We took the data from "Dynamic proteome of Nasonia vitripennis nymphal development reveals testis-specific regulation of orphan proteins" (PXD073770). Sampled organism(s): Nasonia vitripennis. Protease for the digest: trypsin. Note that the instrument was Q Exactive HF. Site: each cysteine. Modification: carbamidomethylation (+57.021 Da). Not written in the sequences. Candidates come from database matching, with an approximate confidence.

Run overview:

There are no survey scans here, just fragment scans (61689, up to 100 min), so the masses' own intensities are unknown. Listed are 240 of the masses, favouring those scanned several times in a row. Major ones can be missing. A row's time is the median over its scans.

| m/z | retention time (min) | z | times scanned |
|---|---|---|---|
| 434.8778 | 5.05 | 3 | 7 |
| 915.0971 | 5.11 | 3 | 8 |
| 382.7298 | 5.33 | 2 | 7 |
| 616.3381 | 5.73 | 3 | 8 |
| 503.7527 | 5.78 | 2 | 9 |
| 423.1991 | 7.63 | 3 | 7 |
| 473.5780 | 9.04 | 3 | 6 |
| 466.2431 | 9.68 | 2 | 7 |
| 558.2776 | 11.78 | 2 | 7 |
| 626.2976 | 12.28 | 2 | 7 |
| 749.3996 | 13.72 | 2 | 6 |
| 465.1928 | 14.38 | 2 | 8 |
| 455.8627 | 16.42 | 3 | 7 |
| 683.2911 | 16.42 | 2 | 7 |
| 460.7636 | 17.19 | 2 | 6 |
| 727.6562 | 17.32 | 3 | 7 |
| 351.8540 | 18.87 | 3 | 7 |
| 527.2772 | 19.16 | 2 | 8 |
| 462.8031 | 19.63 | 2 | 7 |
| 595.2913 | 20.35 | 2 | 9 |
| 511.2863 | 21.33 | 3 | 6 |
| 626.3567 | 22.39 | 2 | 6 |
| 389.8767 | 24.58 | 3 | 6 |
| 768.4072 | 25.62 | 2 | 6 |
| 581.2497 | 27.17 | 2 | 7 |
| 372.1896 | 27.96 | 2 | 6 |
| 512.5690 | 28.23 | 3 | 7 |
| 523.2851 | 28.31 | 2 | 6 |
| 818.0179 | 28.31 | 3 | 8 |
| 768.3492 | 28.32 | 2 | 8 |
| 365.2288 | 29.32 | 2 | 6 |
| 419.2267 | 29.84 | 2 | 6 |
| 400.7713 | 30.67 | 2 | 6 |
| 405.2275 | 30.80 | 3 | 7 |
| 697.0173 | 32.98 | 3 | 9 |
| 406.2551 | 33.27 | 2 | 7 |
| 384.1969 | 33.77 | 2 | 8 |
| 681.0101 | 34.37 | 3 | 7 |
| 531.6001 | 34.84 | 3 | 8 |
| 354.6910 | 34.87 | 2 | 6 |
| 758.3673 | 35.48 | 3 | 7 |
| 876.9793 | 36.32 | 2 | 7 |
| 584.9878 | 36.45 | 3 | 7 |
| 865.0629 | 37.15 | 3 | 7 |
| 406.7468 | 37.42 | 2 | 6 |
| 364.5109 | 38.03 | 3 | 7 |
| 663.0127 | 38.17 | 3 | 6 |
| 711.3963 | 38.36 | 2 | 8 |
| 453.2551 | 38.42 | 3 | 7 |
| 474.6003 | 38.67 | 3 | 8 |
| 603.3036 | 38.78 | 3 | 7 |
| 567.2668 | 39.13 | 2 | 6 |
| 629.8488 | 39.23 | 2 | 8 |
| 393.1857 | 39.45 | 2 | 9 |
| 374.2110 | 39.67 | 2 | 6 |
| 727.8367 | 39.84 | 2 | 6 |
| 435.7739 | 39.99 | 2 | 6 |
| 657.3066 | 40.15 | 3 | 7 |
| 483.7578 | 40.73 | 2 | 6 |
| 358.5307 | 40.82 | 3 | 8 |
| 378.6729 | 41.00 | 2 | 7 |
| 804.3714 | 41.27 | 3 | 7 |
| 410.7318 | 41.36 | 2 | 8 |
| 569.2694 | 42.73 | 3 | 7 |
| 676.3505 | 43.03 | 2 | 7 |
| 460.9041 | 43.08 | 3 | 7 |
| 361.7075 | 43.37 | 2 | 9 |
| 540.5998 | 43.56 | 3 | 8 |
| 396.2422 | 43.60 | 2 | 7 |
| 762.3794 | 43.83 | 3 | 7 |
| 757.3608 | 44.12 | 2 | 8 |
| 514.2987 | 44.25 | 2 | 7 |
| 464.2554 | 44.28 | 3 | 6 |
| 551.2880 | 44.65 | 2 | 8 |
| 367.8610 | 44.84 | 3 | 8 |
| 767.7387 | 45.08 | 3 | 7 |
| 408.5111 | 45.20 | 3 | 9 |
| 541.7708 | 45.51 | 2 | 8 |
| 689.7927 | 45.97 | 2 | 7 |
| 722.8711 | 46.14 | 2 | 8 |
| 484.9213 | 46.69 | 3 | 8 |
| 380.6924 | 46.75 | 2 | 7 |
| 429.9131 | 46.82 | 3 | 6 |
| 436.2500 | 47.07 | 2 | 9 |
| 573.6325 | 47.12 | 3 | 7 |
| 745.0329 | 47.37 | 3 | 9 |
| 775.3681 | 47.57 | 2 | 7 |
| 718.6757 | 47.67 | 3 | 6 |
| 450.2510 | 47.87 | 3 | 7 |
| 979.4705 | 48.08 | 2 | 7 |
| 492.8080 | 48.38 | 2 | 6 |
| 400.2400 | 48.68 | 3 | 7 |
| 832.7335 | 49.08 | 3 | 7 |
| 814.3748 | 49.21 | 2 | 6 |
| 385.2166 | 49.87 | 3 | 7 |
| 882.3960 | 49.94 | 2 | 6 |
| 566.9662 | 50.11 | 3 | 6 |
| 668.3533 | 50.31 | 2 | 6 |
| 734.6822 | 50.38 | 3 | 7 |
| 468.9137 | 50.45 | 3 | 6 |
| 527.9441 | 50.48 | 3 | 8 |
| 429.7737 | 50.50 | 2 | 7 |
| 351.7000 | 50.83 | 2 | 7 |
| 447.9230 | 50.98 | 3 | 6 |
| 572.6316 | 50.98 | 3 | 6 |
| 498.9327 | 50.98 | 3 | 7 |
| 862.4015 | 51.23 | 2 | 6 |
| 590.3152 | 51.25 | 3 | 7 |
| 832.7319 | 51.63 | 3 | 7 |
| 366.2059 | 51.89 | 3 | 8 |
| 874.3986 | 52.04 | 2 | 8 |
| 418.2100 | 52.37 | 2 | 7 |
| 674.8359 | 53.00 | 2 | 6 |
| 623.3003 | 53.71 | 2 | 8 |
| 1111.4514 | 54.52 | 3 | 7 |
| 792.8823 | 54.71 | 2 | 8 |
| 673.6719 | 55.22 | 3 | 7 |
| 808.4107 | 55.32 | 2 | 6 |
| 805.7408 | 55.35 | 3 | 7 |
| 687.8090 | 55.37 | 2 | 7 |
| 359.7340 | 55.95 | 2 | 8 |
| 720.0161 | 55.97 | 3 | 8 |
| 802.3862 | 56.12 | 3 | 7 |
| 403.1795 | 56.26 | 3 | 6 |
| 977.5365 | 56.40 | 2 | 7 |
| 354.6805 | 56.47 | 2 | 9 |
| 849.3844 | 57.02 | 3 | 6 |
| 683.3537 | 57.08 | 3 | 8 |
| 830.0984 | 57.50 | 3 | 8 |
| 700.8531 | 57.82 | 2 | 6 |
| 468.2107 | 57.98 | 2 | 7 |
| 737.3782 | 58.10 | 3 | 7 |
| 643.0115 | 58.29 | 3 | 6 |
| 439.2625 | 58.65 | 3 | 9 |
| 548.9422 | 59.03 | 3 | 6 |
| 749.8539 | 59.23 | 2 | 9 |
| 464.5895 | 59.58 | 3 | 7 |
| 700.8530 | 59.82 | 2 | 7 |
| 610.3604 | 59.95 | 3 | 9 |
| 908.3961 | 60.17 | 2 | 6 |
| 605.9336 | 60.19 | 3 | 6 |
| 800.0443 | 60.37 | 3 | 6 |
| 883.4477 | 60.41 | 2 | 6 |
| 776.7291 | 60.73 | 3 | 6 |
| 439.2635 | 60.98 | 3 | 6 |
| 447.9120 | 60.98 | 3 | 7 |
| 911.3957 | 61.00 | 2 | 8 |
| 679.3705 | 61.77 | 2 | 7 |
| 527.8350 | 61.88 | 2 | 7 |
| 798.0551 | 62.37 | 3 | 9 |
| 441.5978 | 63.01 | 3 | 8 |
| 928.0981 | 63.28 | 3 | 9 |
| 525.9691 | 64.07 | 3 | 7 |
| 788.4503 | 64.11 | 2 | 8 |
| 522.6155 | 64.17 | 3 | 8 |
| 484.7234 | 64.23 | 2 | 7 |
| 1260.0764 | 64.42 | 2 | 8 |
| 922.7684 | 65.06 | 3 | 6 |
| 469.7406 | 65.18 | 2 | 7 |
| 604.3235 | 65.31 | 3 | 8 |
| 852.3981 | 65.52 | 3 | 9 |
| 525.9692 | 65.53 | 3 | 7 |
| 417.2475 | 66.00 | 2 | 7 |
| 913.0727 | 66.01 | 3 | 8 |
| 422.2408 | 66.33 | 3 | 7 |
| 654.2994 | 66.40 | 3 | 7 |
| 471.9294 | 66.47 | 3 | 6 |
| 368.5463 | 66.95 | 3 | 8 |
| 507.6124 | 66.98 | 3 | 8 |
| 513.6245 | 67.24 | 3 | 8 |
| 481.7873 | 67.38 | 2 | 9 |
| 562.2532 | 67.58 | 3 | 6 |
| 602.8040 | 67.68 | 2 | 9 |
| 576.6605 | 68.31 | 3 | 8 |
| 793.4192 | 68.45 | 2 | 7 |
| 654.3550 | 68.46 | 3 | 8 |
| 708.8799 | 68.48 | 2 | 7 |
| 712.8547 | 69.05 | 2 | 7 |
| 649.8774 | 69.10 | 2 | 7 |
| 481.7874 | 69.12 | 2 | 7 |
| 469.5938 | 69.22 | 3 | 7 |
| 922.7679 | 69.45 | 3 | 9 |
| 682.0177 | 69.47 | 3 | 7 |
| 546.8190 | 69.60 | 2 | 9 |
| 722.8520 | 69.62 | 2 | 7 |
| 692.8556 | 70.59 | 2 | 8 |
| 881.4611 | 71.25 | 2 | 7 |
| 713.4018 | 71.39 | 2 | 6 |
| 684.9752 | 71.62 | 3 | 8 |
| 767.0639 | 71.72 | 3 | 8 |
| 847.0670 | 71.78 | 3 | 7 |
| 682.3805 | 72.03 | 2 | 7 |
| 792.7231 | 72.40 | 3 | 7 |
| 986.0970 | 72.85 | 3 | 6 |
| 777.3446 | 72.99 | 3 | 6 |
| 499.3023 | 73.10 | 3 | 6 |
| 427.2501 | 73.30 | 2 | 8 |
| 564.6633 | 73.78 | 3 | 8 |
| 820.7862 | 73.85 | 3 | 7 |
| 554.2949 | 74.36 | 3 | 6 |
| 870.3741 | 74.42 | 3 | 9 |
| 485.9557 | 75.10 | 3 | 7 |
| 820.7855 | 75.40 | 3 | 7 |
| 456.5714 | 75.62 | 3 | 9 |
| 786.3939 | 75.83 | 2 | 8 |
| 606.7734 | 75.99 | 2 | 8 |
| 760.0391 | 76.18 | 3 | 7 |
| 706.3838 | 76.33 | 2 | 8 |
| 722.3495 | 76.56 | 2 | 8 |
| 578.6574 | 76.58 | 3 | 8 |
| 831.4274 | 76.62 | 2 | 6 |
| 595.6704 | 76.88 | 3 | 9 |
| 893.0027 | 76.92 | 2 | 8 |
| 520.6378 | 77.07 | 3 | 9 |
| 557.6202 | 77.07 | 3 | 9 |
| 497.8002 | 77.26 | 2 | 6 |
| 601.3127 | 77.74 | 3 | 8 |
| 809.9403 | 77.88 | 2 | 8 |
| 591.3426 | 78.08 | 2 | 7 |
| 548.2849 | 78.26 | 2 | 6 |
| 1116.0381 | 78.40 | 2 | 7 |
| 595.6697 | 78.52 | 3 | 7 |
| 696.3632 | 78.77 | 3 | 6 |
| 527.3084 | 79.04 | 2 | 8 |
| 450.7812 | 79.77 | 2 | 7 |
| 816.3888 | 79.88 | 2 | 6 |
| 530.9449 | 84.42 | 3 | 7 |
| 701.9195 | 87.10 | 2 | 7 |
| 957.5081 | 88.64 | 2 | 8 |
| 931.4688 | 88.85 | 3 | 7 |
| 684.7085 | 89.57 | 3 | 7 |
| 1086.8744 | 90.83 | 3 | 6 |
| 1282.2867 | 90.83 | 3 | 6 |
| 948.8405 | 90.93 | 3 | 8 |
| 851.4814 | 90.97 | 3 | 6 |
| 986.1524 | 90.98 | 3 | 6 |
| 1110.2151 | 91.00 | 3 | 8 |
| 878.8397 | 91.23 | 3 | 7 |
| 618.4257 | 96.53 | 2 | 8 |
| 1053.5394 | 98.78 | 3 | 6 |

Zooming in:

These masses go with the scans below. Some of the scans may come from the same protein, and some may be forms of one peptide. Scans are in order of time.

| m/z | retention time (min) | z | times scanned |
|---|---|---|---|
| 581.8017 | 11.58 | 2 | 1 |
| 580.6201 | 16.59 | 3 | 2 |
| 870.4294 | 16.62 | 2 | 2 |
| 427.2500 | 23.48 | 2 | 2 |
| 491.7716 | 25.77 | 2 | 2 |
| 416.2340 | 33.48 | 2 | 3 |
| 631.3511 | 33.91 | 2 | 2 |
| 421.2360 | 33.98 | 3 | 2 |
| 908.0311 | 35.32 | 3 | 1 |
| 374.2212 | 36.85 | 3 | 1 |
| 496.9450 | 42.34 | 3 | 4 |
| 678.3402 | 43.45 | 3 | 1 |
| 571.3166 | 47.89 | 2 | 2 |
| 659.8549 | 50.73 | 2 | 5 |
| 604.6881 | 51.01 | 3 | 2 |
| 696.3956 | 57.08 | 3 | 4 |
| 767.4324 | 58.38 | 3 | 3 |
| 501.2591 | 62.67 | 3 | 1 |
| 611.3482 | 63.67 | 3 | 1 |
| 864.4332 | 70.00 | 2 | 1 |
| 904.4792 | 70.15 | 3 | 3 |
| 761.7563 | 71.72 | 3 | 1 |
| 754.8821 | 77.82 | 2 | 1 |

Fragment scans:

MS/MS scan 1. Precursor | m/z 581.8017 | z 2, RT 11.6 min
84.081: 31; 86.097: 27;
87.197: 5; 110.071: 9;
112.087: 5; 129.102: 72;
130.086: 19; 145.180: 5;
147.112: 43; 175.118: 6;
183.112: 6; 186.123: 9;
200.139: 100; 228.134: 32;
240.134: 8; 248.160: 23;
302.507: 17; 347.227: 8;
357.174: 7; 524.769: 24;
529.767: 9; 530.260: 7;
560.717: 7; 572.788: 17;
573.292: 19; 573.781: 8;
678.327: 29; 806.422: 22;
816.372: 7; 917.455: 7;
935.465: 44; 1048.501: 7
Identified fragments: 200.139 -> a2, 129.102 -> y1-18, 935.465 -> y8, 147.112 -> y1, 228.134 -> b2, 84.081 -> immonium K-17, 678.327 -> y6, 86.097 -> immonium L/I, 248.160 -> y2, 806.422 -> y7, 130.086 -> y1-17, 573.292 -> prec-18^2+ 13C, 572.788 -> prec-18^2+, 347.227 -> y3, 917.455 -> y8-18, 357.174 -> b3, 816.372 -> b7
Call: NIEKSEDVTK
Confidence in the match: near certain, 99%
From: RNA polymerase II subunit A C-terminal domain phosphatase (A0A7M7QSE5)

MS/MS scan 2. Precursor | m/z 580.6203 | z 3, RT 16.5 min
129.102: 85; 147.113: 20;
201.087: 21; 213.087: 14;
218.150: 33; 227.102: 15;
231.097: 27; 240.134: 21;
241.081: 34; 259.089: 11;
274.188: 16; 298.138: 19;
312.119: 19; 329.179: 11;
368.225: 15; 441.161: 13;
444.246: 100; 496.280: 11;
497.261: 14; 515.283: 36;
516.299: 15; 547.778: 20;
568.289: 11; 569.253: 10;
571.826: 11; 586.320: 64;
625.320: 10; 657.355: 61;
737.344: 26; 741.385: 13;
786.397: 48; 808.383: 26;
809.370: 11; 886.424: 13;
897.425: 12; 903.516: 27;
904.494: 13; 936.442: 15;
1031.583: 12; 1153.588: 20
Identified fragments: 444.246 -> y4, 129.102 -> y1-18, 586.320 -> y6, 657.355 -> y7, 786.397 -> y8, 515.283 -> y5, 241.081 -> b2-18, 218.150 -> y2, 231.097 -> a2, 737.344 -> b7-18, 808.383 -> b8-18, 240.134 -> internal PAA, 201.087 -> internal EA, 147.113 -> y1, 1153.588 -> y12, 312.119 -> b3-18, 298.138 -> internal APE, 227.102 -> internal PE, 936.442 -> b9-18, 741.385 -> y15^2+, 441.161 -> b4-18, 897.425 -> y9-17, 259.089 -> b2, 568.289 -> y12-18^2+, 809.370 -> b8-17, 329.179 -> y7^2+, 569.253 -> b5-18
Call: EEAEKPAAQEAAAPEAK
Confidence in the match: near certain, 99%
From: Uncharacterized protein (100120344, A0A7M6UMG7)

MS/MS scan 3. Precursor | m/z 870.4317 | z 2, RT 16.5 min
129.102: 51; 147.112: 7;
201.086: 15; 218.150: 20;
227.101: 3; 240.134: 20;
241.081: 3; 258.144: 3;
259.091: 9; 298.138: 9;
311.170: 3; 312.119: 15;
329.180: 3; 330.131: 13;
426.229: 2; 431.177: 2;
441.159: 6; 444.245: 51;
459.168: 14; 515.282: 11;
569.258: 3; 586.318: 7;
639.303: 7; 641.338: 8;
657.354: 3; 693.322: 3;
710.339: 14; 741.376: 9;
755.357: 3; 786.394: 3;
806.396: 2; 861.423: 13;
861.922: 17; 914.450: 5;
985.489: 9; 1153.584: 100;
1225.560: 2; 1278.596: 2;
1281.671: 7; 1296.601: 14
Same neutral mass as scan 2, at another charge and at about the same time. Shared peaks include that scan's y2, y4, y5, y6, y7, y8, y12 and y15^2+.
Identified fragments: 1153.584 -> y12, 444.245 -> y4, 129.102 -> y1-18, 218.150 -> y2, 240.134 -> internal PAA, 861.922 -> prec-17^2+, 201.086 -> internal EA, 312.119 -> b3-18, 459.168 -> b4, 1296.601 -> b13, 330.131 -> b3, 861.423 -> prec-18^2+, 515.282 -> y5, 259.091 -> b2, 298.138 -> internal APE, 741.376 -> y15^2+, 985.489 -> y10, 641.338 -> y13^2+, 1281.671 -> y13, 147.112 -> y1, 586.318 -> y6, 441.159 -> b4-18, 914.450 -> y9, 227.101 -> internal PE, 329.180 -> y3-18, 258.144 -> internal EK, 657.354 -> y7, 569.258 -> b5-18, 241.081 -> b2-18, 786.394 -> y8, 755.357 -> b7, 311.170 -> internal AAAP, 1225.560 -> b12, 431.177 -> a4, 1278.596 -> b13-18, 426.229 -> y4-18
Call: EEAEKPAAQEAAAPEAK
Confidence in the match: near certain, 99%
From: Uncharacterized protein (100120344, A0A7M6UMG7)

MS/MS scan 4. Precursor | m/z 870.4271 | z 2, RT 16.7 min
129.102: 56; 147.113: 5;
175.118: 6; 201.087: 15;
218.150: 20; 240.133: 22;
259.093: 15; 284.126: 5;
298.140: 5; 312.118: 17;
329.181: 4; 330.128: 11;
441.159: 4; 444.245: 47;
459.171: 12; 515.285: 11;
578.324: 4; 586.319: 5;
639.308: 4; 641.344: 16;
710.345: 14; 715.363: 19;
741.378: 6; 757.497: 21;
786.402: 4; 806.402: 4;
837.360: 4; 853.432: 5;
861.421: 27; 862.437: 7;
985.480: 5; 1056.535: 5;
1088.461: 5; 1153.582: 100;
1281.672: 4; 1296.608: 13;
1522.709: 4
The same neutral mass as scan 2, in a different charge state and at about the same time. Recurring here: scan 2's y1, y2, y4, y5, y6, y8, y12 and y15^2+.
Identified fragments: 1153.582 -> y12, 129.102 -> y1-18, 444.245 -> y4, 861.421 -> prec-18^2+, 240.133 -> internal PAA, 218.150 -> y2, 312.118 -> b3-18, 641.344 -> y13^2+, 201.087 -> internal EA, 259.093 -> b2, 1296.608 -> b13, 459.171 -> b4, 515.285 -> y5, 330.128 -> b3, 741.378 -> y15^2+, 1056.535 -> y11, 298.140 -> internal APE, 985.480 -> y10, 586.319 -> y6, 147.113 -> y1, 1522.709 -> b15, 786.402 -> y8, 1281.672 -> y13, 329.181 -> y3-18, 441.159 -> b4-18
Call: EEAEKPAAQEAAAPEAK
Confidence in the match: near certain, 98%
From: Uncharacterized protein (100120344, A0A7M6UMG7)

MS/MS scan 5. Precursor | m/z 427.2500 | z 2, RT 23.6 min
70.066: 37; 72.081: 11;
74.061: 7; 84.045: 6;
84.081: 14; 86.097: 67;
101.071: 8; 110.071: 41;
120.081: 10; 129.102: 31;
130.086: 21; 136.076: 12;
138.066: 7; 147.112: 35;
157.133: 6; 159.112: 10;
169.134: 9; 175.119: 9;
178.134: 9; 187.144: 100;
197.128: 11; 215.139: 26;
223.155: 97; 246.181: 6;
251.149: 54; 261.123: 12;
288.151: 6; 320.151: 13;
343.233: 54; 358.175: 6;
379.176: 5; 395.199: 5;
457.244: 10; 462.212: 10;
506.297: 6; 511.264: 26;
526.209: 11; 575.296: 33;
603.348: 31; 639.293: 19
Identified fragments: 223.155 -> a2, 86.097 -> immonium L/I, 251.149 -> b2, 343.233 -> y3, 110.071 -> immonium H, 70.066 -> immonium P, 147.112 -> y1, 603.348 -> y5, 129.102 -> y1-18, 511.264 -> b4, 130.086 -> y1-17, 84.081 -> immonium K-17, 261.123 -> internal PY, 136.076 -> immonium Y, 72.081 -> immonium V, 197.128 -> internal PV, 457.244 -> internal PYPV, 169.134 -> internal PV-28, 358.175 -> internal PYP, 246.181 -> y2, 506.297 -> y4
Call: HIPYPVK
Confidence in the match: near certain, 99%
From: Uncharacterized protein (100120344, A0A7M6UMG7)

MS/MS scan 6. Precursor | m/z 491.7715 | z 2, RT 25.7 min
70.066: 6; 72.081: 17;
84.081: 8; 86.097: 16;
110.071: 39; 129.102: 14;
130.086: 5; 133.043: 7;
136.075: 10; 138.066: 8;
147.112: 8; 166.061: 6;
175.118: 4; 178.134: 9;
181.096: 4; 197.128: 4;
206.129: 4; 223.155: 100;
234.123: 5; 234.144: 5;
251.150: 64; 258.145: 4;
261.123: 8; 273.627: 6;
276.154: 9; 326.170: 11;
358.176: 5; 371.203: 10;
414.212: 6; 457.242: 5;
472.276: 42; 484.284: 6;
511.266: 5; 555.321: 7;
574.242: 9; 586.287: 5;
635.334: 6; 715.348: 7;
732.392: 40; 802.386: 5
Identified fragments: 223.155 -> a2, 251.150 -> b2, 472.276 -> y4, 732.392 -> y6, 110.071 -> immonium H, 72.081 -> immonium V, 86.097 -> immonium L/I, 129.102 -> y1-18, 326.170 -> internal PVE, 136.075 -> immonium Y, 276.154 -> y2, 261.123 -> internal PY, 147.112 -> y1, 84.081 -> immonium K-17, 70.066 -> immonium P, 635.334 -> y5, 358.176 -> internal PYP, 511.266 -> b4, 457.242 -> internal PYPV, 130.086 -> y1-17, 586.287 -> internal PYPVE, 258.145 -> y2-18, 197.128 -> internal PV
Call: HIPYPVEK
Confidence in the match: near certain, 99%
From: Uncharacterized protein (100120344, A0A7M6UMG7)

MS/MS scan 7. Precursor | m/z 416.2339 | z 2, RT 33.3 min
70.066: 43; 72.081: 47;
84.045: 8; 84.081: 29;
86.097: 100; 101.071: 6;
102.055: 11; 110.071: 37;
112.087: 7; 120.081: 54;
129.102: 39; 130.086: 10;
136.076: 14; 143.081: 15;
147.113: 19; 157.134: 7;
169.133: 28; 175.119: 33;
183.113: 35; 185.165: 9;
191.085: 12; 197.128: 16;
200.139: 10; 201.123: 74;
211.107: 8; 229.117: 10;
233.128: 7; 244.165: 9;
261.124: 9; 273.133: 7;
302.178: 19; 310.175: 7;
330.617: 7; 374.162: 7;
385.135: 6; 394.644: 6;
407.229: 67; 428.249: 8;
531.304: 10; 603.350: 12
Identified fragments: 201.123 -> a2, 407.229 -> y3, 72.081 -> immonium V, 70.066 -> immonium P, 129.102 -> y1-18, 84.081 -> immonium K-17, 302.178 -> y5^2+, 147.113 -> y1, 136.076 -> immonium Y, 603.350 -> y5, 102.055 -> a1, 130.086 -> y1-17, 229.117 -> b2, 84.045 -> immonium E-18, 211.107 -> b2-18, 310.175 -> y2
Call: EVPVPYK
Confidence in the match: very likely, 95%
From: Uncharacterized protein (100120344, A0A7M6UMG7)

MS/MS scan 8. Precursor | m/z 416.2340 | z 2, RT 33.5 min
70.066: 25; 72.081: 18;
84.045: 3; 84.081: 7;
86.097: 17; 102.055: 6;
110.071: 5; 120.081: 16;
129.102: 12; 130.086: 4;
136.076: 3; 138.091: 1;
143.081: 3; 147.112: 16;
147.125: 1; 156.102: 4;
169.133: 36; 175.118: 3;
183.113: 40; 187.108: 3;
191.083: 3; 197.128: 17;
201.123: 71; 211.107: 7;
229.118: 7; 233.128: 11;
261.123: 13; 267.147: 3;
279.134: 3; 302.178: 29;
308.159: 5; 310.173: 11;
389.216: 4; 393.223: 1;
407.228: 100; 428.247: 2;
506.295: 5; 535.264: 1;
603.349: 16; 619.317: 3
Same precursor as scan 7 and at about the same time. The peaks in common include that scan's b2, y1, y2, y3, y5 and y5^2+.
Identified fragments: 407.228 -> y3, 201.123 -> a2, 169.133 -> internal VP-28, 302.178 -> y5^2+, 70.066 -> immonium P, 72.081 -> immonium V, 197.128 -> internal VP, 603.349 -> y5, 147.112 -> y1, 261.123 -> internal PY, 129.102 -> y1-18, 233.128 -> internal PY-28, 310.173 -> y2, 211.107 -> b2-18, 229.118 -> b2, 84.081 -> immonium K-17, 102.055 -> a1, 308.159 -> b3-18, 506.295 -> y4, 389.216 -> y3-18, 130.086 -> y1-17, 84.045 -> immonium E-18, 136.076 -> immonium Y
Call: EVPVPYK
Confidence in the match: near certain, 99%
From: Uncharacterized protein (100120344, A0A7M6UMG7)

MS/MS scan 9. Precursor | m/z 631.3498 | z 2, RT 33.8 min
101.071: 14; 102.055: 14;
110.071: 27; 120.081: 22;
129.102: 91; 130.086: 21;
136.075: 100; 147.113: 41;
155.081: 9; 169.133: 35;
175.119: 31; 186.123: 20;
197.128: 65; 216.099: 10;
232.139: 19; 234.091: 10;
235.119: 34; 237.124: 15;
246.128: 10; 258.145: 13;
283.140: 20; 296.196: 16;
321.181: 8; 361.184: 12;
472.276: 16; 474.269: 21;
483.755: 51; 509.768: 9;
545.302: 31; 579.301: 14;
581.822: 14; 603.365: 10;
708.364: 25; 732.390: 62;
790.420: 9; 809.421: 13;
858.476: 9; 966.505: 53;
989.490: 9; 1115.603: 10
Identified fragments: 136.075 -> immonium Y, 129.102 -> y1-18, 197.128 -> b2, 732.390 -> y6, 966.505 -> y8, 483.755 -> y8^2+, 147.113 -> y1, 169.133 -> a2, 235.119 -> internal PH, 110.071 -> immonium H, 130.086 -> y1-17, 296.196 -> b3, 472.276 -> y4, 102.055 -> immonium E, 258.145 -> y2-18, 790.420 -> b7
Call: VPVPHPYPVEK
Confidence in the match: near certain, 99%
From: Uncharacterized protein (100120344, A0A7M6UMG7)

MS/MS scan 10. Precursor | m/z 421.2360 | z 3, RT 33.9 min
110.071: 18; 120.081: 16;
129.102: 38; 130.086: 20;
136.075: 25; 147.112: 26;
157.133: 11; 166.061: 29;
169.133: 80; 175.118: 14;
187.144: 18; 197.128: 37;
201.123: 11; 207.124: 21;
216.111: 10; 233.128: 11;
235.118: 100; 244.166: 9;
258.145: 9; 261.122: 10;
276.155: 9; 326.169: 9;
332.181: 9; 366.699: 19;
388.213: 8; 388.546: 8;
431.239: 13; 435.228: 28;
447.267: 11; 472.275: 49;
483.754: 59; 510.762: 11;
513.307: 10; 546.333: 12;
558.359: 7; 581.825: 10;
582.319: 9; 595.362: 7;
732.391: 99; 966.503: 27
Same neutral mass as scan 9, at another charge and at about the same time. Recurring here: scan 9's b2, y1, y4, y6, y8 and y8^2+.
Identified fragments: 235.118 -> internal PH, 732.391 -> y6, 169.133 -> a2, 483.754 -> y8^2+, 472.275 -> y4, 129.102 -> y1-18, 197.128 -> b2, 435.228 -> y7^2+, 966.503 -> y8, 147.112 -> y1, 136.075 -> immonium Y, 207.124 -> internal PH-28, 130.086 -> y1-17, 366.699 -> y6^2+, 110.071 -> immonium H, 431.239 -> internal PVPH, 233.128 -> internal PY-28, 261.122 -> internal PY, 276.155 -> y2, 326.169 -> internal PVE, 258.145 -> y2-18, 388.546 -> y10^3+ 13C, 388.213 -> y10^3+
Call: VPVPHPYPVEK
Confidence in the match: near certain, 99%
From: Uncharacterized protein (100120344, A0A7M6UMG7)

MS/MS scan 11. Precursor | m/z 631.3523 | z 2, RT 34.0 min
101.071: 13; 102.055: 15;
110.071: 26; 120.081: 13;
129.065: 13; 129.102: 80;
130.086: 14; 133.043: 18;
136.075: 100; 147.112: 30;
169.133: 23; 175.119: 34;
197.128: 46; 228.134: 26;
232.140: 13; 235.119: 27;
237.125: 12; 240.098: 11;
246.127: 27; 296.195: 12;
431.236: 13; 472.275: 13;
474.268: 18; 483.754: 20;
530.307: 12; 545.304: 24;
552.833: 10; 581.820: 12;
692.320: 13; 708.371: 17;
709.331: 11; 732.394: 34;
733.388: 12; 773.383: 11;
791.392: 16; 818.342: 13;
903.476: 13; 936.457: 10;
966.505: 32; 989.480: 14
Same neutral mass as scan 10, in a different charge state and at about the same time. The peaks in common include that scan's b2, y1, y4, y6, y8 and y8^2+.
Identified fragments: 136.075 -> immonium Y, 129.102 -> y1-18, 197.128 -> b2, 732.394 -> y6, 966.505 -> y8, 147.112 -> y1, 235.119 -> internal PH, 110.071 -> immonium H, 169.133 -> a2, 483.754 -> y8^2+, 102.055 -> immonium E, 130.086 -> y1-17, 472.275 -> y4, 431.236 -> internal PVPH, 581.820 -> y10^2+, 296.195 -> b3, 530.307 -> b5
Call: VPVPHPYPVEK
Confidence in the match: near certain, 99%
From: Uncharacterized protein (100120344, A0A7M6UMG7)

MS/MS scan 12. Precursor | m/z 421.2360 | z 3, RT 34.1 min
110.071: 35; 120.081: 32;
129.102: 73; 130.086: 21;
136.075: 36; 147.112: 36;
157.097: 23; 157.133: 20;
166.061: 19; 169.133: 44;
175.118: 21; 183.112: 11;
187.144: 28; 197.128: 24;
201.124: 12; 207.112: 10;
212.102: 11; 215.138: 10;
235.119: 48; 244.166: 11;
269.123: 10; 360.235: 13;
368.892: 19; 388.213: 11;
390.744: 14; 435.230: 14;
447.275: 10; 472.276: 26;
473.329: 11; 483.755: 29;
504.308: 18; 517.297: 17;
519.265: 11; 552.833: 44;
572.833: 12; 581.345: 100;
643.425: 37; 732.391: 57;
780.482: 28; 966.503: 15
Same precursor as scan 10 and at about the same time. Recurring here: that scan's b2, y1, y4, y6, y7^2+, y8, y8^2+ and y10^3+.
Identified fragments: 129.102 -> y1-18, 732.391 -> y6, 169.133 -> a2, 136.075 -> immonium Y, 147.112 -> y1, 110.071 -> immonium H, 483.755 -> y8^2+, 472.276 -> y4, 197.128 -> b2, 130.086 -> y1-17, 966.503 -> y8, 435.230 -> y7^2+, 388.213 -> y10^3+
Call: VPVPHPYPVEK
Confidence in the match: near certain, 99%
From: Uncharacterized protein (100120344, A0A7M6UMG7)

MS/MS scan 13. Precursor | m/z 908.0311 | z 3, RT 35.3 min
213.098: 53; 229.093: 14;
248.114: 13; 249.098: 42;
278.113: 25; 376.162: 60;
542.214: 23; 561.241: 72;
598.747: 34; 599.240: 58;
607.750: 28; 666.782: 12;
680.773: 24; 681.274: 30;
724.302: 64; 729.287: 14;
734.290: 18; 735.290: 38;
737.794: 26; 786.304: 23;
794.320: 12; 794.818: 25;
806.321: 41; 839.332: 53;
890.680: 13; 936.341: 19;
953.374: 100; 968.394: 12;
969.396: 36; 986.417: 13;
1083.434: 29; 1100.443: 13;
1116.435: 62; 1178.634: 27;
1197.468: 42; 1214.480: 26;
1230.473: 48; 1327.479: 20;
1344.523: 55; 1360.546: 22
Identified fragments: 953.374 -> y8, 561.241 -> y5, 724.302 -> y6, 1116.435 -> y9, 376.162 -> y3, 599.240 -> b10-17^2+, 1344.523 -> y11, 213.098 -> y2, 839.332 -> y7, 1230.473 -> y10, 1197.468 -> b10-17, 249.098 -> b2-17, 806.321 -> b7-17, 735.290 -> b6-17, 969.396 -> b8-17, 598.747 -> b10-18^2+, 681.274 -> b11-17^2+ 13C, 1083.434 -> b9-17, 607.750 -> b10^2+, 737.794 -> b12-17^2+, 1214.480 -> b10, 794.818 -> b13-17^2+, 278.113 -> internal YN, 680.773 -> b11-17^2+, 542.214 -> b9-17^2+, 1360.546 -> b11-17, 1327.479 -> y11-17, 936.341 -> y8-17, 734.290 -> b6-18, 229.093 -> internal NN, 1100.443 -> b9, 986.417 -> b8, 248.114 -> b2-18, 968.394 -> b8-18, 794.320 -> b13-18^2+
Call: QHYGHEAYNNYNNYNDYGQYGH picked at isotope +1
Confidence in the match: near certain, 98%
From: Uncharacterized protein (100120344, A0A7M6UMG7)

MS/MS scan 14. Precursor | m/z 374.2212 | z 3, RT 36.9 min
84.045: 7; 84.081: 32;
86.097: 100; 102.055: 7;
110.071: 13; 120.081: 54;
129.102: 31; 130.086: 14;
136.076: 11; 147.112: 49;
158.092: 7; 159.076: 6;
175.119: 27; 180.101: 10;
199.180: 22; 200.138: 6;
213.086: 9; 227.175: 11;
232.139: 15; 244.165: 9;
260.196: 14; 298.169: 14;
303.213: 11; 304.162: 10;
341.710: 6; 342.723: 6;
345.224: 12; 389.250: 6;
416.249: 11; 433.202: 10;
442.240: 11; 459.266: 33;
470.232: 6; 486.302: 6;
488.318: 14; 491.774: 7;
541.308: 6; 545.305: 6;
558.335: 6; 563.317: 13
Identified fragments: 86.097 -> immonium L/I, 120.081 -> immonium F, 459.266 -> y4, 84.081 -> immonium K-17, 175.119 -> y1, 232.139 -> y2, 563.317 -> b5, 345.224 -> y3, 442.240 -> y4-17, 416.249 -> b4, 158.092 -> y1-17, 558.335 -> y5, 545.305 -> b5-18, 541.308 -> y5-17
Call: KTSVFVNIGR
Confidence in the match: near certain, 99%
From: Glyoxylate reductase/hydroxypyruvate reductase (A0A7M6W5J7)

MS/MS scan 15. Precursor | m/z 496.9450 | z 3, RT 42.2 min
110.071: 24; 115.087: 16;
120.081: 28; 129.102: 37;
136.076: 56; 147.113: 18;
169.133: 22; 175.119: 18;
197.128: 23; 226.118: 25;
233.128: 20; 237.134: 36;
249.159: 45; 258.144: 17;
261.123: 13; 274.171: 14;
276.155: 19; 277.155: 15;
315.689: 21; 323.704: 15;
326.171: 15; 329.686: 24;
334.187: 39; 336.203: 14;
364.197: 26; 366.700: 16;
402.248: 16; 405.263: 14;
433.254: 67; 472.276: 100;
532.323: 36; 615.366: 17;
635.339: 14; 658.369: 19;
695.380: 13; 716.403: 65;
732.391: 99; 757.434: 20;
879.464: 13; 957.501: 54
Identified fragments: 472.276 -> y4, 732.391 -> y6, 433.254 -> b4, 136.076 -> immonium Y, 957.501 -> y8, 334.187 -> internal PVH, 129.102 -> y1-18, 532.323 -> b5, 237.134 -> internal VH, 226.118 -> internal PQ, 110.071 -> immonium H, 197.128 -> b2, 169.133 -> a2, 233.128 -> internal PY-28, 757.434 -> b7, 658.369 -> internal PVHVPQ, 276.155 -> y2, 147.113 -> y1, 258.144 -> y2-18, 366.700 -> y6^2+, 326.171 -> internal PVE, 336.203 -> internal VHV, 635.339 -> y5, 405.263 -> a4, 261.123 -> internal PY, 695.380 -> y12^2+
Call: VPVHVPQPYPVEK
Confidence in the match: near certain, 99%
From: Uncharacterized protein (100120344, A0A7M6UMG7)

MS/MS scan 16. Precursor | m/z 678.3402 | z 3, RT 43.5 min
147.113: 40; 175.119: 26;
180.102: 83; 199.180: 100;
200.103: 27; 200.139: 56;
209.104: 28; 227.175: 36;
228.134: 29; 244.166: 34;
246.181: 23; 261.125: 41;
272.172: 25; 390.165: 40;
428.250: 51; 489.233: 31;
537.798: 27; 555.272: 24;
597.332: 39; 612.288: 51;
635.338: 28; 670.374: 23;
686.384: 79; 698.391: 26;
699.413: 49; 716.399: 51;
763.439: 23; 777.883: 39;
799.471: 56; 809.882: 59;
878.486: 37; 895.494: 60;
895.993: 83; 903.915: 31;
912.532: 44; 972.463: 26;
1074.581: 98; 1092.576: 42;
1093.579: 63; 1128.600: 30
Identified fragments: 199.180 -> a2, 809.882 -> y14^2+, 147.113 -> y1, 777.883 -> y14-64^2+, 227.175 -> b2, 903.915 -> y16^2+, 670.374 -> b7
Call: IISTPSAGYDHM(+15.99)NIQEIK
Confidence in the match: toss-up, 60%
From: Glyoxylate reductase/hydroxypyruvate reductase (A0A7M6W5J7), if the peptide is right

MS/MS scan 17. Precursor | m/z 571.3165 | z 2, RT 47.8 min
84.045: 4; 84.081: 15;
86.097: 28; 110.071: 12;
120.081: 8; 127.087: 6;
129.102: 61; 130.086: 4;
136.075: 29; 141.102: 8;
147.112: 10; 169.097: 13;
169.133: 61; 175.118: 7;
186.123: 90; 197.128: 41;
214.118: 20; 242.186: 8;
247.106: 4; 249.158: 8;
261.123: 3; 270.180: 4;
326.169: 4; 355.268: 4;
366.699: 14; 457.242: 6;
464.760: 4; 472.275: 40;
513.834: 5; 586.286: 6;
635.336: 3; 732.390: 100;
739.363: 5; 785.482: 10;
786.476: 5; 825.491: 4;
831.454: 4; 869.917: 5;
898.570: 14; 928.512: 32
Identified fragments: 732.390 -> y6, 186.123 -> a2, 169.133 -> internal VP-28, 129.102 -> y1-18, 197.128 -> internal VP, 472.275 -> y4, 928.512 -> y8, 136.075 -> immonium Y, 214.118 -> b2, 84.081 -> immonium K-17, 366.699 -> y6^2+, 147.112 -> y1, 586.286 -> internal PYPVE, 457.242 -> internal PVPY, 84.045 -> immonium E-18, 464.760 -> y8^2+, 130.086 -> y1-17, 831.454 -> y7, 326.169 -> internal PVE, 635.336 -> y5, 261.123 -> internal PY
Call: NVPVPYPVEK
Confidence in the match: near certain, 99%
From: Uncharacterized protein (100120344, A0A7M6UMG7)

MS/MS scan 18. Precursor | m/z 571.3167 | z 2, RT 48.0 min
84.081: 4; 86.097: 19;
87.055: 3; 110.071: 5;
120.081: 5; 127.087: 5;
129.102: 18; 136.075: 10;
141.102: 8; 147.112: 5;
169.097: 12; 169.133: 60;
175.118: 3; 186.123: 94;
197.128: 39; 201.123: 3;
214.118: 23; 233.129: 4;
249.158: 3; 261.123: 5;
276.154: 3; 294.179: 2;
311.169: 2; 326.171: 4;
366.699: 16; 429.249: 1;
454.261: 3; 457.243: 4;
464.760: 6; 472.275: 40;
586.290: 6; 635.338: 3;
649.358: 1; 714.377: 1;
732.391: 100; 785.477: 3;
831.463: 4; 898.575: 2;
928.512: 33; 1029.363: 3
The same precursor as scan 17 and at about the same time. Recurring here: that scan's y1, y4, y5, y6, y6^2+, y7, y8 and y8^2+.
Identified fragments: 732.391 -> y6, 186.123 -> a2, 169.133 -> internal VP-28, 472.275 -> y4, 197.128 -> internal VP, 928.512 -> y8, 214.118 -> b2, 129.102 -> y1-18, 366.699 -> y6^2+, 136.075 -> immonium Y, 464.760 -> y8^2+, 586.290 -> internal PYPVE, 261.123 -> internal PY, 147.112 -> y1, 457.243 -> internal PVPY, 233.129 -> internal PY-28, 84.081 -> immonium K-17, 326.171 -> internal PVE, 831.463 -> y7, 87.055 -> a1, 276.154 -> y2, 454.261 -> y4-18, 635.338 -> y5, 311.169 -> b3, 294.179 -> internal PVP, 714.377 -> y6-18
Call: NVPVPYPVEK
Confidence in the match: near certain, 99%
From: Uncharacterized protein (100120344, A0A7M6UMG7)

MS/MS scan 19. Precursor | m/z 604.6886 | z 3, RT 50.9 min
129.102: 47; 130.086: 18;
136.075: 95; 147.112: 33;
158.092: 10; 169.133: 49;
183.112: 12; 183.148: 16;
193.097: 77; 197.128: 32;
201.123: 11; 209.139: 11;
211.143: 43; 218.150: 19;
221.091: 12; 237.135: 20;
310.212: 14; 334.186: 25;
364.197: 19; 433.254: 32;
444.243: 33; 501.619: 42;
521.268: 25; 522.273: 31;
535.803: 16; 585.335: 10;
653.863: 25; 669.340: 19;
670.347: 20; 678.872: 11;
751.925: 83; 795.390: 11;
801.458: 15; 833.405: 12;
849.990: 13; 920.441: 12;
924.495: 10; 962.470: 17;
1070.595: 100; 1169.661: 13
Identified fragments: 1070.595 -> y9, 136.075 -> immonium Y, 751.925 -> y13^2+, 169.133 -> internal PV-28, 129.102 -> y1-18, 211.143 -> b2, 501.619 -> y13^3+, 147.112 -> y1, 433.254 -> internal VPVH, 197.128 -> internal PV, 334.186 -> internal PVH, 653.863 -> y11^2+, 237.135 -> internal VH, 130.086 -> y1-17, 183.148 -> a2, 535.803 -> y9^2+, 801.458 -> y14^2+, 310.212 -> b3, 849.990 -> y15^2+, 1169.661 -> y10, 209.139 -> internal VH-28, 585.335 -> y10^2+
Call: IPVPVHVPVDRPYPVK
Confidence in the match: very likely, 90%
From: Uncharacterized protein (100120344, A0A7M6UMG7)

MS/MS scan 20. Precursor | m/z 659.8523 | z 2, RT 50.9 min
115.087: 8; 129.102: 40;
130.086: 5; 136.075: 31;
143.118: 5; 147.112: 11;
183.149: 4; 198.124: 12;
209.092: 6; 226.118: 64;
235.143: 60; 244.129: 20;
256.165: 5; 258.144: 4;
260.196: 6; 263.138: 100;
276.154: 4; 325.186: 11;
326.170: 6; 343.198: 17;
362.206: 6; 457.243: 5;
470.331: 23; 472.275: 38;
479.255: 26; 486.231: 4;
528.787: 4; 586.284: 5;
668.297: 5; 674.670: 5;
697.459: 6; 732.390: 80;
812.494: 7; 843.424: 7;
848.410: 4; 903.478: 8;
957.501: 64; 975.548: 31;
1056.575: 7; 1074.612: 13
Identified fragments: 263.138 -> b2, 732.390 -> y6, 226.118 -> internal PQ, 957.501 -> y8, 235.143 -> a2, 129.102 -> y1-18, 472.275 -> y4, 136.075 -> immonium Y, 479.255 -> y8^2+, 198.124 -> internal PQ-28, 325.186 -> internal VPQ, 147.112 -> y1, 1056.575 -> y9, 843.424 -> y7-17, 326.170 -> internal PVE, 362.206 -> b3, 130.086 -> y1-17, 457.243 -> internal PYPV, 586.284 -> internal PYPVE, 276.154 -> y2, 486.231 -> internal PQPY, 258.144 -> y2-18, 528.787 -> y9^2+
Call: VYVPQPYPVEK
Confidence in the match: very likely, 90%
From: Uncharacterized protein (100120344, A0A7M6UMG7)

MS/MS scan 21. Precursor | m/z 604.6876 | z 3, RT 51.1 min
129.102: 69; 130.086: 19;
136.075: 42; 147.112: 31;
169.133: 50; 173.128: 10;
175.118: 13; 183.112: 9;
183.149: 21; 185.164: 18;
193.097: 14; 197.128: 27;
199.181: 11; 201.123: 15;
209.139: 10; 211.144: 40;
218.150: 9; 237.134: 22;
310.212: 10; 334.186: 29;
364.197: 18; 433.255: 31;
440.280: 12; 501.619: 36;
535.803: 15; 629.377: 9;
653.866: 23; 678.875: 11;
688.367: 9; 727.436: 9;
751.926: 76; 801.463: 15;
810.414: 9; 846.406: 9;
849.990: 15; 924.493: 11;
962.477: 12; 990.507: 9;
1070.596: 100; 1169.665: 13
The same precursor as scan 19 and at about the same time. Recurring here: that scan's y9, y9^2+, y10, y11^2+, y13^2+, y13^3+, y14^2+ and y15^2+.
Identified fragments: 1070.596 -> y9, 751.926 -> y13^2+, 129.102 -> y1-18, 169.133 -> internal PV-28, 136.075 -> immonium Y, 211.144 -> b2, 501.619 -> y13^3+, 433.255 -> internal VPVH, 147.112 -> y1, 334.186 -> internal PVH, 197.128 -> internal PV, 653.866 -> y11^2+, 237.134 -> internal VH, 183.149 -> a2, 130.086 -> y1-17, 535.803 -> y9^2+, 801.463 -> y14^2+, 849.990 -> y15^2+, 1169.665 -> y10, 209.139 -> internal VH-28, 310.212 -> b3, 629.377 -> internal PVPVHV
Call: IPVPVHVPVDRPYPVK
Confidence in the match: very likely, 90%
From: Uncharacterized protein (100120344, A0A7M6UMG7)

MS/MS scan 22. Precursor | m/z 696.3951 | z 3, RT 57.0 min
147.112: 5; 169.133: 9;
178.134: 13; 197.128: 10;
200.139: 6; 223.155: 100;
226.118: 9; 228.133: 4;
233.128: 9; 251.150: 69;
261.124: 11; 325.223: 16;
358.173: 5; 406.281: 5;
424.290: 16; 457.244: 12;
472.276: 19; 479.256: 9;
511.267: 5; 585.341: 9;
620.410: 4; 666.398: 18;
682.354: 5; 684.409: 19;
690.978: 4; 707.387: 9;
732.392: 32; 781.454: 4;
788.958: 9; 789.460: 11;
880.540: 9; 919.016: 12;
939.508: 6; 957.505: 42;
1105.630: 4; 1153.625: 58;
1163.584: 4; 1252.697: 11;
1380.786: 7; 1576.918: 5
Relative to scan 5, this peptide measures about 1233.68 Da heavier. Shared peaks include that scan's b2, b4 and y1. Moved by the same mass: scan 5's y3 to 1576.918 (y14 here).
Identified fragments: 223.155 -> a2, 251.150 -> b2, 1153.625 -> y10, 957.505 -> y8, 732.392 -> y6, 684.409 -> internal PYPVKV, 472.276 -> y4, 325.223 -> internal PVK, 424.290 -> internal PVKV, 919.016 -> y16^2+, 457.244 -> internal PYPV, 261.124 -> internal PY, 789.460 -> y14^2+ 13C, 1252.697 -> y11, 197.128 -> internal PV, 788.958 -> y14^2+, 707.387 -> b6, 233.128 -> internal PY-28, 169.133 -> internal PV-28, 226.118 -> internal PQ, 479.256 -> y8^2+, 585.341 -> internal PYPVK, 1380.786 -> y12, 147.112 -> y1, 682.354 -> internal PVPQPY, 358.173 -> internal PYP, 1576.918 -> y14, 511.267 -> b4, 620.410 -> internal PVKVPV
Call: HIPYPVKVPVPQPYPVEK
Confidence in the match: near certain, 99%
From: Uncharacterized protein (100120344, A0A7M6UMG7)

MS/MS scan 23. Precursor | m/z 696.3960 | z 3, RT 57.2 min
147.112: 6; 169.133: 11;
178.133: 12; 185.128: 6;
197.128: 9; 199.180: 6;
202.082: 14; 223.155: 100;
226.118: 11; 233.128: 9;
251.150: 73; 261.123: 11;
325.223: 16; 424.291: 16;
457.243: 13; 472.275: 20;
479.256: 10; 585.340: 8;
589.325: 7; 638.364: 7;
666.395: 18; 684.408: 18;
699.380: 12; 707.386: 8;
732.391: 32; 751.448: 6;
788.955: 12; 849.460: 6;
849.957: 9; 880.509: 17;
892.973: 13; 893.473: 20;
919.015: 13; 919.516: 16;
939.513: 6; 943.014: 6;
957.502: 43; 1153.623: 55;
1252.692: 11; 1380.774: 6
Same precursor as scan 22 and at about the same time. The peaks in common include that scan's y6, y8, y8^2+, y10, y11, y12, y14^2+ and y16^2+.
Identified fragments: 223.155 -> a2, 251.150 -> b2, 1153.623 -> y10, 957.502 -> y8, 732.391 -> y6, 472.275 -> y4, 684.408 -> internal PYPVKV, 424.291 -> internal PVKV, 325.223 -> internal PVK, 919.516 -> y16^2+ 13C, 457.243 -> internal PYPV, 919.015 -> y16^2+, 788.955 -> y14^2+, 261.123 -> internal PY, 1252.692 -> y11, 169.133 -> internal PV-28, 226.118 -> internal PQ, 479.256 -> y8^2+, 233.128 -> internal PY-28, 197.128 -> internal PV, 707.386 -> b6, 585.340 -> internal PYPVK, 1380.774 -> y12, 147.112 -> y1
Call: HIPYPVKVPVPQPYPVEK
Confidence in the match: near certain, 99%
From: Uncharacterized protein (100120344, A0A7M6UMG7)

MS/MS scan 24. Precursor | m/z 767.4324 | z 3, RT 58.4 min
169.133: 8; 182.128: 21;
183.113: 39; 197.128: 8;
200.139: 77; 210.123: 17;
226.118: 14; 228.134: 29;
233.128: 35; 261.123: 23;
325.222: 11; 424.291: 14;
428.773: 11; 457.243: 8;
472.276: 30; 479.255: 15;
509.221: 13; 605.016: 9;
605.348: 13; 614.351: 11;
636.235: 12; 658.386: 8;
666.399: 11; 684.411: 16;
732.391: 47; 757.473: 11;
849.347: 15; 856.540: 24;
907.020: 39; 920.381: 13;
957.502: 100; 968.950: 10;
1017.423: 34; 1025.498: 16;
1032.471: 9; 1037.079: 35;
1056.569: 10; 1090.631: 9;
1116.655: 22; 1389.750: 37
Compared with scan 15, the neutral mass is about 811.46 Da heavier. The peaks in common include that scan's y4, y6 and y8.
Identified fragments: 957.502 -> y8, 200.139 -> a2, 732.391 -> y6, 907.020 -> y16^2+, 1389.750 -> y12, 1037.079 -> y18^2+, 233.128 -> internal PY-28, 472.276 -> y4, 228.134 -> b2, 261.123 -> internal PY, 210.123 -> b2-18, 684.411 -> internal PYPVKV, 479.255 -> y8^2+, 226.118 -> internal PQ, 424.291 -> internal PVKV, 614.351 -> b11-17^2+, 325.222 -> internal PVK, 1056.569 -> y9, 1090.631 -> b10-17, 169.133 -> internal VP-28, 197.128 -> internal VP, 457.243 -> internal VPYP
Call: QVPYPVKVPVHVPQPYPVEK
Confidence in the match: very likely, 90%
From: Uncharacterized protein (100120344, A0A7M6UMG7)

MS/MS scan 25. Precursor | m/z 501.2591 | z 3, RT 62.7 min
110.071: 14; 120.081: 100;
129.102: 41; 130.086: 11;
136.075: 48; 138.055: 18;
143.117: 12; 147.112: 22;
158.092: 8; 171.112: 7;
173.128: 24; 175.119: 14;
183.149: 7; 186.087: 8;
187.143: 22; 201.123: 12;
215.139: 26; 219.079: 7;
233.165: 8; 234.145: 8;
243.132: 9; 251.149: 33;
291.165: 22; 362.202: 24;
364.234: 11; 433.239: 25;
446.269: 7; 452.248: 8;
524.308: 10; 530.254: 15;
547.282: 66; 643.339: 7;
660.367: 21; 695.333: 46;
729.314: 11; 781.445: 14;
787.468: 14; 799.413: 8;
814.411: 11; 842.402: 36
Identified fragments: 120.081 -> immonium F, 547.282 -> y6, 695.333 -> b6, 129.102 -> y1-18, 842.402 -> b7, 251.149 -> b2, 433.239 -> y5, 362.202 -> y4, 291.165 -> y3, 147.112 -> y1, 660.367 -> y7, 530.254 -> y6-17, 110.071 -> immonium H, 130.086 -> y1-17, 364.234 -> b3, 814.411 -> a7, 158.092 -> internal NA-28, 186.087 -> internal NA, 234.145 -> y2, 643.339 -> y7-17
Call: LHIDTDFLNAAGSK
Confidence in the match: near certain, 99%
From: Glyoxylate reductase/hydroxypyruvate reductase (A0A7M6W5J7)

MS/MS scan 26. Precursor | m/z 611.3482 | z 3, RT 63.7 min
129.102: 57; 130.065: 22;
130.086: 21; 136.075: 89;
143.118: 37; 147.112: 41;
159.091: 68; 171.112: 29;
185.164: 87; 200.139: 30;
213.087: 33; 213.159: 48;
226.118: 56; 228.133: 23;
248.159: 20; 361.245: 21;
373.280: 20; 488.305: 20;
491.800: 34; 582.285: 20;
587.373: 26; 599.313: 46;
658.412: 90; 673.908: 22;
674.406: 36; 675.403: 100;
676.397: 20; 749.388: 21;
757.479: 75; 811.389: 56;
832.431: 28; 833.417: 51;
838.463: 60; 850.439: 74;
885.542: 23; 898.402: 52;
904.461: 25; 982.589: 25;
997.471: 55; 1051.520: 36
Identified fragments: 658.412 -> y6, 185.164 -> a2, 757.479 -> y7, 850.439 -> b8, 129.102 -> y1-18, 226.118 -> internal PQ, 833.417 -> b8-17, 213.159 -> b2, 147.112 -> y1, 143.118 -> internal VA-28, 491.800 -> y9^2+, 200.139 -> internal QV-28, 171.112 -> internal VA, 832.431 -> b8-18, 587.373 -> y5, 982.589 -> y9, 885.542 -> y8, 228.133 -> internal QV, 749.388 -> b7, 130.086 -> y1-17, 373.280 -> y3, 488.305 -> y4
Call: VLVAHNDTPQVAVDLLK
Confidence in the match: near certain, 99%
From: Glyoxylate reductase/hydroxypyruvate reductase (A0A7M6W5J7)
Probable co-eluting peptide: KNENLPDWYSQVITK (3+, m/z 612.32): 248.159 -> y2, 361.245 -> y3, 599.313 -> b5, 675.403 -> y6, 811.389 -> b7, 838.463 -> y7, 997.471 -> b8

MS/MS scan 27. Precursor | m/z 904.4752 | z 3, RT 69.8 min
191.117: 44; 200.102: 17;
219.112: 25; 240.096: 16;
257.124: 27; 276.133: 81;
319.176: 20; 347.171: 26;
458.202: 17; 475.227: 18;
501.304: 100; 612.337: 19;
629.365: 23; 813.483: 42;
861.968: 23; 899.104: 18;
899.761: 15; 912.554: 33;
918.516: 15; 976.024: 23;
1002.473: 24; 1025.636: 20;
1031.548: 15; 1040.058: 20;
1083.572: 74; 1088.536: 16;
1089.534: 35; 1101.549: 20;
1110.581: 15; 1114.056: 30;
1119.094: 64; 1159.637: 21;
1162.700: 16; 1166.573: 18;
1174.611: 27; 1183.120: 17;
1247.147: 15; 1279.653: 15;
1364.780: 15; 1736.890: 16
Identified fragments: 501.304 -> y5, 276.133 -> b3, 1083.572 -> y20^2+, 1119.094 -> y21^2+, 191.117 -> a2, 813.483 -> y8, 912.554 -> y9, 257.124 -> internal GAQ, 1174.611 -> y22-17^2+, 347.171 -> b4, 219.112 -> b2, 629.365 -> y6, 976.024 -> y18^2+, 861.968 -> y16^2+, 1025.636 -> y10, 319.176 -> a4, 1040.058 -> y19^2+, 612.337 -> y6-17, 475.227 -> b5, 200.102 -> internal AQ, 1183.120 -> y22^2+, 458.202 -> b5-17, 1162.700 -> y11, 1031.548 -> y19-17^2+, 1364.780 -> y13, 918.516 -> y17^2+, 1110.581 -> y21-17^2+, 1247.147 -> y24^2+
Call: AFGAQASQDLTEQTTHLVAIQPGTVK
Confidence in the match: near certain, 99%
From: RNA polymerase II subunit A C-terminal domain phosphatase (A0A7M7QSE5)

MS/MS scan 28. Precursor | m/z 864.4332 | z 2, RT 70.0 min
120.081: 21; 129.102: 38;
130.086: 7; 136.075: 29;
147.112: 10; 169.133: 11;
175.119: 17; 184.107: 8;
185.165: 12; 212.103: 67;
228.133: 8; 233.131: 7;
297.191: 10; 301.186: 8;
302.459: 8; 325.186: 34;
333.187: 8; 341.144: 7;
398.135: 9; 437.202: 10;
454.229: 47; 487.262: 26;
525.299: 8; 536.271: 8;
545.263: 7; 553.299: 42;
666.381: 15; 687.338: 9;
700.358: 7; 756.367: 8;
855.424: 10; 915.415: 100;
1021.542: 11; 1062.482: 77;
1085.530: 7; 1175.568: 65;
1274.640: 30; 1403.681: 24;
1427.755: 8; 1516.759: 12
Identified fragments: 915.415 -> y8, 1062.482 -> y9, 212.103 -> b2, 1175.568 -> y10, 454.229 -> b4, 553.299 -> b5, 325.186 -> b3, 1274.640 -> y11, 487.262 -> y4, 1403.681 -> y12, 120.081 -> immonium F, 175.119 -> y1, 666.381 -> b6, 1516.759 -> y13, 855.424 -> prec-18^2+, 297.191 -> a3, 437.202 -> b4-17, 228.133 -> internal NI, 536.271 -> b5-17, 184.107 -> a2, 525.299 -> a5, 341.144 -> internal DQP
Call: PNIEVIFPSEDQPSR
Confidence in the match: near certain, 99%
From: RNA polymerase II subunit A C-terminal domain phosphatase (A0A7M7QSE5)

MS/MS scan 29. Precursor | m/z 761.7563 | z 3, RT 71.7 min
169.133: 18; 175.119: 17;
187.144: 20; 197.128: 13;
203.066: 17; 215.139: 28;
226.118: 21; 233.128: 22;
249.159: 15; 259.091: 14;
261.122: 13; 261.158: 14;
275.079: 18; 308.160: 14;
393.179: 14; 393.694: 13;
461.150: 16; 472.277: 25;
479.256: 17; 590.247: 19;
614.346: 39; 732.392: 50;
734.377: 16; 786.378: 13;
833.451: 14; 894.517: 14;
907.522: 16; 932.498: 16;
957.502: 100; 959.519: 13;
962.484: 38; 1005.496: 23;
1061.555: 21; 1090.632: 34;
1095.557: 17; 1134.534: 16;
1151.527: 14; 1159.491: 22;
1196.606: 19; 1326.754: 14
Relative to scan 24, this peptide measures about 17.03 Da lighter. Shared peaks include that scan's y4, y6, y8 and y8^2+.
Identified fragments: 957.502 -> y8, 732.392 -> y6, 614.346 -> b11^2+, 1090.632 -> b10, 472.277 -> y4, 479.256 -> y8^2+, 894.517 -> b8, 308.160 -> b3, 1326.754 -> b12
Call: (-17.03)-QVPYPVKVPVHVPQPYPVEK
Confidence in the match: very likely, 90%
From: Uncharacterized protein (100120344, A0A7M6UMG7)

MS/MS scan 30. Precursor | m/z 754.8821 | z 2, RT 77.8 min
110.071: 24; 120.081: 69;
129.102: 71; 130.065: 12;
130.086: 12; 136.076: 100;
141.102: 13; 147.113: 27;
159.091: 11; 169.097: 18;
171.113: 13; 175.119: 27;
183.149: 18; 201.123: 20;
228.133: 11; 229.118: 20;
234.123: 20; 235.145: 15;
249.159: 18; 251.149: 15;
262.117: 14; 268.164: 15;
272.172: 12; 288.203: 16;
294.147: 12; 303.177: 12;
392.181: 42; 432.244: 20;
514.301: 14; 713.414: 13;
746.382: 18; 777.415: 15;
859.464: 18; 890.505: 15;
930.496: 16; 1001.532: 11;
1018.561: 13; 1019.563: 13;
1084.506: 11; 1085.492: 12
Identified fragments: nothing assigned
Call: none found

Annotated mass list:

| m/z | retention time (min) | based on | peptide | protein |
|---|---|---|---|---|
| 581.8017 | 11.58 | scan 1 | NIEKSEDVTK | RNA polymerase II subunit A C-terminal domain phosphatase (A0A7M7QSE5) |
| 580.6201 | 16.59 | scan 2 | EEAEKPAAQEAAAPEAK | Uncharacterized protein (A0A7M6UMG7) |
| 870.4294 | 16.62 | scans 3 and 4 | EEAEKPAAQEAAAPEAK | Uncharacterized protein (A0A7M6UMG7) |
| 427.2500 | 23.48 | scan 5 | HIPYPVK | Uncharacterized protein (A0A7M6UMG7) |
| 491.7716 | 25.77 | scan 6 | HIPYPVEK | Uncharacterized protein (A0A7M6UMG7) |
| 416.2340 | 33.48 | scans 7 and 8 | EVPVPYK | Uncharacterized protein (A0A7M6UMG7) |
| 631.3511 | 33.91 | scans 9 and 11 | VPVPHPYPVEK | Uncharacterized protein (A0A7M6UMG7) |
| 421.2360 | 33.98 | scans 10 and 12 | VPVPHPYPVEK | Uncharacterized protein (A0A7M6UMG7) |
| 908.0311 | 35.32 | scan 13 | QHYGHEAYNNYNNYNDYGQYGH picked at isotope +1 | Uncharacterized protein (A0A7M6UMG7) |
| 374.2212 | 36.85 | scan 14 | KTSVFVNIGR | Glyoxylate reductase/hydroxypyruvate reductase (A0A7M6W5J7) |
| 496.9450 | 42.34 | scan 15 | VPVHVPQPYPVEK | Uncharacterized protein (A0A7M6UMG7) |
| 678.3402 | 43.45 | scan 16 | IISTPSAGYDHM(+15.99)NIQEIK (uncertain) | Glyoxylate reductase/hydroxypyruvate reductase (A0A7M6W5J7), if the peptide is right |
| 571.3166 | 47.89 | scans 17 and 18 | NVPVPYPVEK | Uncharacterized protein (A0A7M6UMG7) |
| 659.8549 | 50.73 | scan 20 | VYVPQPYPVEK | Uncharacterized protein (A0A7M6UMG7) |
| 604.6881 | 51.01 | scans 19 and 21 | IPVPVHVPVDRPYPVK | Uncharacterized protein (A0A7M6UMG7) |
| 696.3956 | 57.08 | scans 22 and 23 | HIPYPVKVPVPQPYPVEK | Uncharacterized protein (A0A7M6UMG7) |
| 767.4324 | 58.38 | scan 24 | QVPYPVKVPVHVPQPYPVEK | Uncharacterized protein (A0A7M6UMG7) |
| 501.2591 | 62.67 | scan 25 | LHIDTDFLNAAGSK | Glyoxylate reductase/hydroxypyruvate reductase (A0A7M6W5J7) |
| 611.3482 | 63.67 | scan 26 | VLVAHNDTPQVAVDLLK | Glyoxylate reductase/hydroxypyruvate reductase (A0A7M6W5J7) |
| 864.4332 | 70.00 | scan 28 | PNIEVIFPSEDQPSR | RNA polymerase II subunit A C-terminal domain phosphatase (A0A7M7QSE5) |
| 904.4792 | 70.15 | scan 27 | AFGAQASQDLTEQTTHLVAIQPGTVK | RNA polymerase II subunit A C-terminal domain phosphatase (A0A7M7QSE5) |
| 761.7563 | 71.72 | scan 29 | (-17.03)-QVPYPVKVPVHVPQPYPVEK | Uncharacterized protein (A0A7M6UMG7) |
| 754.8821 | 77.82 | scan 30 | unknown | - |

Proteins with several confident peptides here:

- Scans 1, 27 and 28: 3 peptides of RNA polymerase II subunit A C-terminal domain phosphatase (A0A7M7QSE5). These scans cover residues 2-16, 372-381 and 533-558 of its 783 residues.
- Scans 2, 3, 4, 5, 6, 7, 8, 9, 10, 11, 12, 13, 15, 17, 18, 19, 20, 21, 22, 23, 24 and 29: 12 peptides of Uncharacterized protein (100120344, A0A7M6UMG7). These scans cover residues 20-36, 96-113, 132-138, 143-155, 157-221, 285-295 and 349-370 of its 370 residues.
- Scans 14, 25 and 26: 3 peptides of Glyoxylate reductase/hydroxypyruvate reductase (A0A7M6W5J7). These scans cover residues 7-23, 55-68 and 228-237 of its 318 residues. Scan 16 may belong here too.